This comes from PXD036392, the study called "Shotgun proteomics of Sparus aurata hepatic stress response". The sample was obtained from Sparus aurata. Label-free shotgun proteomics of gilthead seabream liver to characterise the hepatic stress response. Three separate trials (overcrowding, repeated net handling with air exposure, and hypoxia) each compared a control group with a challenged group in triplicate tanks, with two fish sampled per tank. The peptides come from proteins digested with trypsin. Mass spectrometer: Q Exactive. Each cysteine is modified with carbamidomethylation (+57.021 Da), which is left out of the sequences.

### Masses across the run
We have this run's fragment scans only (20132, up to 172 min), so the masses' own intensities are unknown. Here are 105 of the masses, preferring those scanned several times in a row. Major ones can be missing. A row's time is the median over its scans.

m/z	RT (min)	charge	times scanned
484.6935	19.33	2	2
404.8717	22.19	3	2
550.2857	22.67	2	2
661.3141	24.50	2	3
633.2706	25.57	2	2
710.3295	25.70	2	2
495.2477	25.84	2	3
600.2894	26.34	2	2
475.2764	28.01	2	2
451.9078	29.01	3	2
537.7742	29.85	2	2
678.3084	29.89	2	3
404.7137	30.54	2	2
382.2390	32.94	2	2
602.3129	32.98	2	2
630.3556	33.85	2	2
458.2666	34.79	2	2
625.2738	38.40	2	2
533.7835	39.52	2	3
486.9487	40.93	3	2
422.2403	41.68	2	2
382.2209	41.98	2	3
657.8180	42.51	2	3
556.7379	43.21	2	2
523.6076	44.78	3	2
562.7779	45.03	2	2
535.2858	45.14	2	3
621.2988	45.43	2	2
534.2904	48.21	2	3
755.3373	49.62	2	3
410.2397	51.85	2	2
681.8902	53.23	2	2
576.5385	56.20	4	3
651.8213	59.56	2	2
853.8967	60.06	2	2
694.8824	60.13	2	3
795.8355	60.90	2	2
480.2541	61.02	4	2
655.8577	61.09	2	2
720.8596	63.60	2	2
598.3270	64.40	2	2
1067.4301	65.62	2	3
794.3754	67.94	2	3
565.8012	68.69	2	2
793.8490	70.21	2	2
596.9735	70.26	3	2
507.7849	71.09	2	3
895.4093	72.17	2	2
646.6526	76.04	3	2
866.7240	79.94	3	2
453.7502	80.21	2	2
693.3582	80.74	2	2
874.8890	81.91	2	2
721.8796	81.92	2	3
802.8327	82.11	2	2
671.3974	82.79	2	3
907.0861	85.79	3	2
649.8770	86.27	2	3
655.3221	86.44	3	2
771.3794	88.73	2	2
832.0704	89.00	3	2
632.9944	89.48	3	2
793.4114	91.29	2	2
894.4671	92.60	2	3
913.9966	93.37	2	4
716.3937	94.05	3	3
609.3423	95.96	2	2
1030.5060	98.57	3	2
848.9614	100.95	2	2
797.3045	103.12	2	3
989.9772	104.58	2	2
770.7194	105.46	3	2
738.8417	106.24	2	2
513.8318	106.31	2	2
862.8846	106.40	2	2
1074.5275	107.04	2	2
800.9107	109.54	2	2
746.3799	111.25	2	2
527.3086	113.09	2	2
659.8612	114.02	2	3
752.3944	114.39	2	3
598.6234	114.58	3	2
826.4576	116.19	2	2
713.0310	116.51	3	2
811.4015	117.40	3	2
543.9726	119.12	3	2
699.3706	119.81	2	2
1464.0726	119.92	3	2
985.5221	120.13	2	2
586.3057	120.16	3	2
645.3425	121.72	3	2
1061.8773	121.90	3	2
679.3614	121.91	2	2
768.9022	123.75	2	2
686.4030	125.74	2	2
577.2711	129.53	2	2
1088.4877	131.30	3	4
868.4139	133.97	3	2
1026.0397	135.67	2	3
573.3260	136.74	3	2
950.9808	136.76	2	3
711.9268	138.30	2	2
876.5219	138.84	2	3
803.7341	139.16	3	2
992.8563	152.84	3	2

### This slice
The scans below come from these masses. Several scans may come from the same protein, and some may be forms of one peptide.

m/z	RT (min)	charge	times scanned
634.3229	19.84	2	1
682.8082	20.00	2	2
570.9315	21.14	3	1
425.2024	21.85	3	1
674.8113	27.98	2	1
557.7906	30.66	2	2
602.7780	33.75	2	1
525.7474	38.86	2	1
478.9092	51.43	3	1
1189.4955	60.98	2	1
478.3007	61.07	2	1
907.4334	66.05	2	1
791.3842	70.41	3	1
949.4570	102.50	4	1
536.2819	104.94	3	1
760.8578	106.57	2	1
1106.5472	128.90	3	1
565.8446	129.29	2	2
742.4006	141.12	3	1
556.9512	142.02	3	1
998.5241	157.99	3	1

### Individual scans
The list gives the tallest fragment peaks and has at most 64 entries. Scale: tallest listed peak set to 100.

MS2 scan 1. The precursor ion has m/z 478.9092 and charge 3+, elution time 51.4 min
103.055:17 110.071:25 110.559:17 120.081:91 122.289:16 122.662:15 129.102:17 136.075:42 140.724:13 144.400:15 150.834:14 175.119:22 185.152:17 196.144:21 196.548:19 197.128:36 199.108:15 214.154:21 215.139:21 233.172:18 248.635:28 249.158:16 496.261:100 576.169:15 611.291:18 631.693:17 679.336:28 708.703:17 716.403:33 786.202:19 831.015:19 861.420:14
Peptide call: ELFPSLHDPHSR [fairly confident, 90%]
Ions assigned: immonium H 110.071; immonium F 120.081; y1 175.119; a2 215.139; y4^2 248.635; y4 496.261; y5 611.291; y7 861.420

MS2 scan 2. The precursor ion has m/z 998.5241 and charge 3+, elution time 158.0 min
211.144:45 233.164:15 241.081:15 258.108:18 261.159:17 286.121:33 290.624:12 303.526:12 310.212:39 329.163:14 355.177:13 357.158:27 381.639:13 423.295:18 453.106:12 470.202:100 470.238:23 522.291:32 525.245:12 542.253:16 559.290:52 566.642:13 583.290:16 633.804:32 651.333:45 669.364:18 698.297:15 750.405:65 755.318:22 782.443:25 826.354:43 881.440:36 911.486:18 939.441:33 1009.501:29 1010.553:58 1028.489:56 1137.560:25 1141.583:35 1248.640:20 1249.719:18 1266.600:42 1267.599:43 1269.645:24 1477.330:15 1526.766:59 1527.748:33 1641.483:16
Peptide call: FLPPDVLEVMQQEP[+15.9949]IVLPAWDPMGALA with an M+1 precursor [leaning, 70%]
Ions assigned: a2 233.164; b2 261.159; internal PMG 286.121; internal VLP 310.212; internal PAW 355.177; internal PMGA 357.158; internal IVLP 423.295; internal PAWD 470.202; internal PPDVL 522.291; y6 559.290; internal PPDVLE 651.333; b6 669.364; internal PAWDPM 698.297; b7 782.443; b8 911.486; b9 1010.553; y10 1028.489; b10 1141.583; b11 1269.645; b13 1526.766

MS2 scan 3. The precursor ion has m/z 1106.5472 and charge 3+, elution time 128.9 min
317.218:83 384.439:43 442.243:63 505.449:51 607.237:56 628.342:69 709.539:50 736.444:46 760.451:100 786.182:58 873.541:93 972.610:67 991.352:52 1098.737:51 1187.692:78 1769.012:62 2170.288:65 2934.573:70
Peptide call: ANQSIQMACQNLVDPACTQSQVLSAATIVAK [tentative, 60%]
Ions assigned: y3 317.218; y8 760.451; y9 873.541; y10 972.610; y12 1187.692

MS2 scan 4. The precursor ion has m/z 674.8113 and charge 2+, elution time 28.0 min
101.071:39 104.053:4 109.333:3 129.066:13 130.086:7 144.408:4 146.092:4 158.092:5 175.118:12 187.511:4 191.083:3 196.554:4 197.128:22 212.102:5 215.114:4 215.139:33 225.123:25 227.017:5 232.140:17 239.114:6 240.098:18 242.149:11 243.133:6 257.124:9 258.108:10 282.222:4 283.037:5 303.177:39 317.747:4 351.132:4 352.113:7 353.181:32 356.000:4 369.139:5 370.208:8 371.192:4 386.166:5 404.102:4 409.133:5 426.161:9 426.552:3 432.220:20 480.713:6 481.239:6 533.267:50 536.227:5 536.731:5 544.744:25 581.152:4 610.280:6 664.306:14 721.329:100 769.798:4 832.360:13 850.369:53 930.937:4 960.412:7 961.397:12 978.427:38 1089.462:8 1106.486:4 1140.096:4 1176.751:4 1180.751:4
Peptide call: ELQQEGMTEAGR [confident, 99%]
Ions assigned: immonium Q 101.071; immonium M 104.053; internal AG 129.066; y1-17 158.092; y1 175.118; y2-17 215.114; a2 215.139; b2-18 225.123; y2 232.140; internal QE-18 240.098; internal LQ 242.149; b2 243.133; internal QQ 257.124; internal QE 258.108; y3 303.177; b3-18 353.181; internal LQQ 370.208; b3 371.192; internal QQE 386.166; y4 432.220; y9-18^2 480.713; b4-18 481.239; y5 533.267; y10-18^2 544.744; y6 664.306; y7 721.329; y8-18 832.360; y8 850.369; y9-18 960.412; y9-17 961.397; y9 978.427; y10-17 1089.462; y10 1106.486

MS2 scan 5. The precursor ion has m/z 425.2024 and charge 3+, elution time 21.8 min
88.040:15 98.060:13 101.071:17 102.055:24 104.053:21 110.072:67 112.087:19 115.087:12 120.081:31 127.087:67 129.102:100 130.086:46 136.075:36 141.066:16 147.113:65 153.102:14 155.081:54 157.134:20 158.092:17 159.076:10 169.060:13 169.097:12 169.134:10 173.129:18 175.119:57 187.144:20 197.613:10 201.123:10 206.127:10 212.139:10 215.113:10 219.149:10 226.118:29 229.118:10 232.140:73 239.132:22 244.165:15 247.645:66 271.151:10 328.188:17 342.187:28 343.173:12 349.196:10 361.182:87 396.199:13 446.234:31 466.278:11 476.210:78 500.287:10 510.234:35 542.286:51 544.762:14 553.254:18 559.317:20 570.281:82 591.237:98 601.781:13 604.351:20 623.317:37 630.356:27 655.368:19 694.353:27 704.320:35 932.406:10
Peptide call: ANRPMLDDEGR [confident, 99%]
Ions assigned: immonium D 88.040; immonium E 102.055; immonium M 104.053; immonium R-17 112.087; a2 158.092; b2-17 169.060; y1 175.119; y2-17 215.113; y2 232.140; b3 342.187; y3-18 343.173; y3 361.182; y4 476.210; a5 542.286; y9^2 544.762; b5-17 553.254; b5 570.281; y5 591.237; y10^2 601.781; y6 704.320; y8 932.406

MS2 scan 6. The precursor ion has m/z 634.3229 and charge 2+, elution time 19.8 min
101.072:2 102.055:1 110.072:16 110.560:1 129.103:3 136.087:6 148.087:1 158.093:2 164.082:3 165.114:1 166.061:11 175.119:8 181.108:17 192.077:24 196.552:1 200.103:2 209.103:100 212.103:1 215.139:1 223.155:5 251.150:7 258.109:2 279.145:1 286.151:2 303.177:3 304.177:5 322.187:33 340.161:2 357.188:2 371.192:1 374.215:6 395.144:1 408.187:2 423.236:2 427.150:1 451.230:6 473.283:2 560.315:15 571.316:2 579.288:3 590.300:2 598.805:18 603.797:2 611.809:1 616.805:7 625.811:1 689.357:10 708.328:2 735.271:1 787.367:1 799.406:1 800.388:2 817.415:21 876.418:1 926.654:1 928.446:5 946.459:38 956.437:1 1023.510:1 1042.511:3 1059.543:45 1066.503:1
Peptide call: AHLEQESVAQR [confident, 99%]
Ions assigned: immonium Q 101.072; immonium E 102.055; immonium H 110.072; y1-17 158.093; y1 175.119; a2 181.108; internal AQ 200.103; b2 209.103; internal HL-28 223.155; internal HL 251.150; internal EQ 258.109; y2-17 286.151; y2 303.177; b3-18 304.177; b3 322.187; y3-17 357.188; internal LEQ 371.192; y3 374.215; a4 423.236; b4 451.230; y4 473.283; y5 560.315; b5 579.288; y10^2 598.805; precursor-17^2 625.811; y6 689.357; b6 708.328; y7-18 799.406; y7-17 800.388; y7 817.415; b8-18 876.418; y8-18 928.446; y8 946.459; y9-17 1042.511; y9 1059.543

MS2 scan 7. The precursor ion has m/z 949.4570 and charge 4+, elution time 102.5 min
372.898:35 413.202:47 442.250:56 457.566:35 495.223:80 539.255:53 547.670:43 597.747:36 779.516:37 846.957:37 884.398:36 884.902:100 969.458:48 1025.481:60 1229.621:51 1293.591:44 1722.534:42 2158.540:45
Peptide call: SITELGGSSHLFGTDGGIQGLGGSATTHMSTQTISCTK [tentative, 60%]
Ions assigned: b4-18 413.202; y4 495.223; y17^2 884.398; b10 969.458; y9 1025.481; b12 1229.621; y11 1293.591

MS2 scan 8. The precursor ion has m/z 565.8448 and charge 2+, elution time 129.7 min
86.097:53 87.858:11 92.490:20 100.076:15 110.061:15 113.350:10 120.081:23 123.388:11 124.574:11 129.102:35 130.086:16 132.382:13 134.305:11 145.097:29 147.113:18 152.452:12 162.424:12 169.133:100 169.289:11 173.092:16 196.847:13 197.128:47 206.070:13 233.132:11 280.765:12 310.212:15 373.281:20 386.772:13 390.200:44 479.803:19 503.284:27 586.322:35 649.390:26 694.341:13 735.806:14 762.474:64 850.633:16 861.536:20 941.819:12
Peptide call: ATPVLFEILK [confident, 99%]
Ions assigned: immonium L/I 86.097; immonium F 120.081; y1-18 129.102; y1-17 130.086; a2 145.097; y1 147.113; b2 173.092; internal PVL 310.212; y3 373.281; internal LFE 390.200; y8^2 479.803; internal LFEI 503.284; internal PVLFE 586.322; y5 649.390; y6 762.474; y7 861.536

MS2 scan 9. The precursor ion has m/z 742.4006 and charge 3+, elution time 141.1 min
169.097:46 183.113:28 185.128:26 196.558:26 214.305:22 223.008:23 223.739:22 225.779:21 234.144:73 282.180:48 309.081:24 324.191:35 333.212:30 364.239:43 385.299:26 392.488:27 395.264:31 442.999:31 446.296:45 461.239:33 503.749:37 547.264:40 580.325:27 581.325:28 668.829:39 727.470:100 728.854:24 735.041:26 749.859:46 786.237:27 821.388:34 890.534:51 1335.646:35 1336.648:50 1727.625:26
Peptide call: [-17.0265]-QIVFHFGHGSLEYPAILVSK [fairly confident, 90%]
Ions assigned: internal PA 169.097; internal AI 185.128; y2 234.144; internal PAI 282.180; b3 324.191; y3 333.212; y7^2 364.239; internal PAIL 395.264; y4 446.296; b9^2 503.749; b10^2 547.264; y7 727.470; b13^2 749.859; y8 890.534; b12 1335.646; b12 13C 1336.648

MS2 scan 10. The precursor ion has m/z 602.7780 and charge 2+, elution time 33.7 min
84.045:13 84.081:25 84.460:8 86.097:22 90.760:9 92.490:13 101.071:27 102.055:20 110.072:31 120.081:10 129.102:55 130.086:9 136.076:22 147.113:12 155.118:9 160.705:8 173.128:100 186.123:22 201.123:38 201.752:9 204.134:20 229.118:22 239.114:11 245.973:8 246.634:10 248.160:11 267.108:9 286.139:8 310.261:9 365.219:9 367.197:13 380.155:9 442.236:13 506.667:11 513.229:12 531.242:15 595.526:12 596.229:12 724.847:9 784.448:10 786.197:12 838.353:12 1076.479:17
Peptide call: [+42.0106]-AEHESLEYGK [confident, 99%]
Ions assigned: immonium E-18 84.045; immonium K-17 84.081; immonium L/I 86.097; immonium E 102.055; immonium H 110.072; y1-18 129.102; y1-17 130.086; immonium Y 136.076; y1 147.113; y2-18 186.123; y2 204.134; y3 367.197; b3 380.155; b5 596.229; b7 838.353

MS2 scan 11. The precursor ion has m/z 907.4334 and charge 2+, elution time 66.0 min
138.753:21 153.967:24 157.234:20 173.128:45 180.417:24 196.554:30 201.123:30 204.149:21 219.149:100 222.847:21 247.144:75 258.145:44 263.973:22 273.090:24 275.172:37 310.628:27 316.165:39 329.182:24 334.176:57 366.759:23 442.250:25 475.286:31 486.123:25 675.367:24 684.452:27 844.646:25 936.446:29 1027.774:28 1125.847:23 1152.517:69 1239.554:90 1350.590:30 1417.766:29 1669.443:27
Peptide call: FVSLQSTDCTAESIQK [confident, 99%]
Ions assigned: internal SL-28 173.128; internal SL 201.123; a2 219.149; b2 247.144; y2-17 258.145; y2 275.172; b3-18 316.165; internal SLQ 329.182; b3 334.176; y4 475.286; y6 675.367; y8 936.446; y10 1152.517; y11 1239.554; y12-17 1350.590

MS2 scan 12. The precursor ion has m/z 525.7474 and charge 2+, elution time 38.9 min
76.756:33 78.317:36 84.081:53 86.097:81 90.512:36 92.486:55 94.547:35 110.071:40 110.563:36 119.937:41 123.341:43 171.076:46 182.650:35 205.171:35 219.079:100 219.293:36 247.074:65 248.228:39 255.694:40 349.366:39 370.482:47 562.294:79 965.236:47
Peptide call: DMELATASGR [tentative, 60%]
Ions assigned: immonium L/I 86.097; a2 219.079; b2 247.074; y6 562.294

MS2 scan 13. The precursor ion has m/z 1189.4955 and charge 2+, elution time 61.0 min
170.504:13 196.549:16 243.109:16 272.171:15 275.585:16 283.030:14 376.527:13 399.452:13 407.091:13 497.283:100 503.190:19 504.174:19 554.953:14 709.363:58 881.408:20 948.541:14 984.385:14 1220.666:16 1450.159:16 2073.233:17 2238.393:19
Peptide call: QNYDPDASYDVNDGDPDPQPR [fairly confident, 90%]
Ions assigned: b2 243.109; y2 272.171; y4 497.283; b4-18 503.190; b4-17 504.174; y6 709.363; y8 881.408

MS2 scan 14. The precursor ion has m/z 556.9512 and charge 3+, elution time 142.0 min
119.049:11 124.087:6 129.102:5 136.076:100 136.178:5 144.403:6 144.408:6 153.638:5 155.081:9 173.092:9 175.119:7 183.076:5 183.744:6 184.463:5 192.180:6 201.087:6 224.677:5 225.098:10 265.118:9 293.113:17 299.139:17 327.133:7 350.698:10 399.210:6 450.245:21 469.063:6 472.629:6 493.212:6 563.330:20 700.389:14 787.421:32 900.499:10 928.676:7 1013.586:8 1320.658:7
Peptide call: EAYYELISHIFAGR [confident, 99%]
Ions assigned: immonium Y 136.076; a2 173.092; y1 175.119; b2-18 183.076; b2 201.087; internal SH 225.098; internal YE-28 265.118; internal YE 293.113; internal YY-28 299.139; internal YY 327.133; y6^2 350.698; y4 450.245; y5 563.330; y6 700.389; y7 787.421; y8 900.499; y9 1013.586

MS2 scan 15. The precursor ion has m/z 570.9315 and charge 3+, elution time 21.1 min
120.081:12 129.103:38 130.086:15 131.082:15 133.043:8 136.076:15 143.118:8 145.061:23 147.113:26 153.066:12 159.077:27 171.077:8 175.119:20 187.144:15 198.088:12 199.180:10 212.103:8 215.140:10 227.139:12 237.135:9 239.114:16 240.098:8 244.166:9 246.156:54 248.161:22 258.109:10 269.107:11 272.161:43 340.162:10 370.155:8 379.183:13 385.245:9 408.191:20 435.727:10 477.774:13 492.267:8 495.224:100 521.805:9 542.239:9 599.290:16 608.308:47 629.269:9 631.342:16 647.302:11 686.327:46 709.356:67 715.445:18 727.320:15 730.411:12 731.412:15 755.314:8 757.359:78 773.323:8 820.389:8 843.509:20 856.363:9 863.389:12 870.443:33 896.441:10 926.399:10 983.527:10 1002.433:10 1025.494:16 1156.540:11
Peptide call: GSATTHMSTQTISCTK [confident, 99%]
Ions assigned: y1-18 129.103; y1-17 130.086; immonium C(cam) 133.043; b2 145.061; y1 147.113; b3-18 198.088; y2 248.161; internal TTH 340.162; internal THM 370.155; y3 408.191; y4 495.224; y5 608.308; y11^2 647.302; y6 709.356; b8-18 755.314; b8 773.323; y7-17 820.389; b9-18 856.363; b10 1002.433; y9 1025.494; y10 1156.540

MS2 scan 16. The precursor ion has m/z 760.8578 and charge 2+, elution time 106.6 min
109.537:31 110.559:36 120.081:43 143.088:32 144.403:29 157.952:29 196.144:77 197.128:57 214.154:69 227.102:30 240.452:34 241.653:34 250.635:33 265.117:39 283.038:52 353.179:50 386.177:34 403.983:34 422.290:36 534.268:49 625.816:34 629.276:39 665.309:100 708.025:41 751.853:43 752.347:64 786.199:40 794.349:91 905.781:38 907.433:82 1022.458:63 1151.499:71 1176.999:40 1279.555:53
Peptide call: QLQEDLEMMVER [confident, 99%]
Ions assigned: a2 214.154; b3-17 353.179; y4 534.268; y5 665.309; precursor-18^2 751.853; precursor-17^2 752.347; y6 794.349; y7 907.433; y8 1022.458; y9 1151.499; y10 1279.555

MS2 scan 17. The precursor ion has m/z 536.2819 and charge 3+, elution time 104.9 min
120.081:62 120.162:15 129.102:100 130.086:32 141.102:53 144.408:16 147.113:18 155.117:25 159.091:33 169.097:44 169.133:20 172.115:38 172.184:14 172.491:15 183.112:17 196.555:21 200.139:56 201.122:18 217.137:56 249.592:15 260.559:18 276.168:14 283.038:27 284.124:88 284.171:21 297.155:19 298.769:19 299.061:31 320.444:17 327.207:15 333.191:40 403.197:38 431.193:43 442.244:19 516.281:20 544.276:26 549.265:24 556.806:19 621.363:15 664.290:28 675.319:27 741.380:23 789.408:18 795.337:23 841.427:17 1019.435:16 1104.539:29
Peptide call: NLFKPVLMDSEWK [confident, 99%]
Ions assigned: immonium F 120.081; y1-18 129.102; y1-17 130.086; y1 147.113; immonium W 159.091; a2 200.139; y2 333.191; y4 549.265; y5 664.290; y6 795.337; y9 1104.539

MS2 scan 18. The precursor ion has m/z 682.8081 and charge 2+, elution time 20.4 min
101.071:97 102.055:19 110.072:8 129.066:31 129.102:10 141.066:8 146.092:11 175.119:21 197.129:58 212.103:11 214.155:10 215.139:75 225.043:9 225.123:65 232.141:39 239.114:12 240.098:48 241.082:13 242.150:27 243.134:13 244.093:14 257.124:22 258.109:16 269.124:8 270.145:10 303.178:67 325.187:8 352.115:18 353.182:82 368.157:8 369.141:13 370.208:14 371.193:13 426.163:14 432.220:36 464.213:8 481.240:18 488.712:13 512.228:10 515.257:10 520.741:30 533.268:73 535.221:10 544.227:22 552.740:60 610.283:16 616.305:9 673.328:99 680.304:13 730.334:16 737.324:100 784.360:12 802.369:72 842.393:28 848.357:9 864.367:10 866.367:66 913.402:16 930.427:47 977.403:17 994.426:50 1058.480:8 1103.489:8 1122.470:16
Relative to scan 4, this peptide measures about 15.99 Da heavier. Recurring here: that scan's b2, b3, y1, y2, y3, y4 and y5. Moved by the same mass: scan 4's y6 to 680.304, y7 to 737.324, y8 to 866.367, y9 to 994.426.
Peptide call: ELQQEGM[+15.9949]TEAGR [confident, 99%]
Ions assigned: immonium Q 101.071; a1 102.055; internal AG 129.066; y1 175.119; internal LQ-28 214.155; a2 215.139; b2-18 225.123; y2 232.141; internal QE-18 240.098; internal LQ 242.150; b2 243.134; internal QQ 257.124; internal QE 258.109; y3 303.178; b3-18 353.182; internal LQQ 370.208; b3 371.193; y4 432.220; b4-18 481.240; y9-18^2 488.712; y5-18 515.257; y5 533.268; y10-18^2 552.740; b5-18 610.283; y6-64 616.305; y7-64 673.328; y6 680.304; y7 737.324; y8-64 802.369; y8-18 848.357; y8 866.367; y9-64 930.427; y9-17 977.403; y9 994.426; y10-64 1058.480

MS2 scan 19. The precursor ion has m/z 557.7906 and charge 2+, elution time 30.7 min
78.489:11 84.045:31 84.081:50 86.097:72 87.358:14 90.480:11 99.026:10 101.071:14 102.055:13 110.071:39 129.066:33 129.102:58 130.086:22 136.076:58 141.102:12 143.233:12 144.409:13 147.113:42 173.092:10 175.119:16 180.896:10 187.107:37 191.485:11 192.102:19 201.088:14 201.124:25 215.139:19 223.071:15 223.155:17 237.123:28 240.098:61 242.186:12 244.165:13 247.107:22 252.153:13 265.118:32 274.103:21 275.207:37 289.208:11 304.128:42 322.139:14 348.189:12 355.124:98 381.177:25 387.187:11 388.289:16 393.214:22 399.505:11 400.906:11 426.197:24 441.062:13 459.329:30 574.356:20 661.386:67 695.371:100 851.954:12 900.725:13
Peptide call: [-17.0265]-QQDVSDAIKK [confident, 99%]
Ions assigned: a1 84.045; immonium K-17 84.081; immonium L/I 86.097; immonium Q 101.071; y1-18 129.102; y1-17 130.086; y1 147.113; b2-17 223.071; b2 240.098; internal SDA 274.103; y2 275.207; b3 355.124; internal SDAI 387.187; y3 388.289; y4 459.329; y5 574.356; y6 661.386

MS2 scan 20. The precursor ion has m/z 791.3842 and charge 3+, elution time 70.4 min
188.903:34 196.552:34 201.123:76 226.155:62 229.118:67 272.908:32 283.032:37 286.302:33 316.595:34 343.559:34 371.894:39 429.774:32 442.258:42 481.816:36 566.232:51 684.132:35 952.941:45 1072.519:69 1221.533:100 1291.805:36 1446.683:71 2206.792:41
Peptide call: VEAGINDLNPKPENMAISCGSR [tentative, 60%]
Ions assigned: a2 201.123; internal PK 226.155; b2 229.118; y5 566.232; y20^2 1072.519; y11 1221.533; y13 1446.683

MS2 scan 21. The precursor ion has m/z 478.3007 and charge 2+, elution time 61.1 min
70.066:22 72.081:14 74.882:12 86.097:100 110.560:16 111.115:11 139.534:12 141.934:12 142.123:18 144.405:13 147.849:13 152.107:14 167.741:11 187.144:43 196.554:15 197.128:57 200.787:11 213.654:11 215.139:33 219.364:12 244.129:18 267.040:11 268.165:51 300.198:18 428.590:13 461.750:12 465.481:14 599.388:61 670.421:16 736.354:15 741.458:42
Peptide call: LTAAPLLTR [fairly confident, 90%]
Ions assigned: immonium P 70.066; immonium L/I 86.097; a2 187.144; b2-18 197.128; b2 215.139; internal TAA 244.129; b3-18 268.165; y5^2 300.198; y5 599.388; y6 670.421; y7 741.458

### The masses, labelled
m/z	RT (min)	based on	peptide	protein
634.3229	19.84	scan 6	AHLEQESVAQR	ALG5
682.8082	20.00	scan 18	ELQQEGM[+15.9949]TEAGR	H6PD
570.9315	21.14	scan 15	GSATTHMSTQTISCTK	fga
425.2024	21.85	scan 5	ANRPMLDDEGR	SNRNP200
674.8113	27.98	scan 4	ELQQEGMTEAGR	H6PD
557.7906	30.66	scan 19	[-17.0265]-QQDVSDAIKK	aldh3a2b
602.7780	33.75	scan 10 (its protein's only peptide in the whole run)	[+42.0106]-AEHESLEYGK	MYO1D (rests on one peptide)
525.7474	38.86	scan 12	DMELATASGR (uncertain)	ALDH18A1, if the peptide is right
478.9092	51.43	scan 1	ELFPSLHDPHSR	ALG5
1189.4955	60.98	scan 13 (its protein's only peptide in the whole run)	QNYDPDASYDVNDGDPDPQPR	FURIN (rests on one peptide)
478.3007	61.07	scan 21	LTAAPLLTR	CYP8B1
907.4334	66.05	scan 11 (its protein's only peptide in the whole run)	FVSLQSTDCTAESIQK	SNUPN (rests on one peptide)
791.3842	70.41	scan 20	VEAGINDLNPKPENMAISCGSR (uncertain)	ALG5, if the peptide is right
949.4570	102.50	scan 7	SITELGGSSHLFGTDGGIQGLGGSATTHMSTQTISCTK (uncertain)	fga, if the peptide is right
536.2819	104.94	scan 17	NLFKPVLMDSEWK	H6PD
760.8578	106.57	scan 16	QLQEDLEMMVER	PSMD2
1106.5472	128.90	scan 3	ANQSIQMACQNLVDPACTQSQVLSAATIVAK (uncertain)	TLN1, if the peptide is right
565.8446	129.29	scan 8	ATPVLFEILK	H6PD
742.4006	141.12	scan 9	[-17.0265]-QIVFHFGHGSLEYPAILVSK	H6PD
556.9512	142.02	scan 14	EAYYELISHIFAGR	H6PD
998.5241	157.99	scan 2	FLPPDVLEVMQQEP[+15.9949]IVLPAWDPMGALA with an M+1 precursor (uncertain)	BLMH, if the peptide is right

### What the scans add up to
- Scans 1 and 6: 2 peptides of Dolichyl-phosphate beta-glucosyltransferase (ALG5, A0A671WQX6). These scans cover residues 63-74 and 207-217 of its 333 residues. Scan 20 may belong here too.
- Scans 4, 8, 9, 14, 17 and 18: 5 peptides of Hexose-6-phosphate dehydrogenase/glucose 1-dehydrogenase (H6PD, A0A671WC99). These scans cover residues 78-87, 132-143, 397-429 and 457-470 of its 786 residues.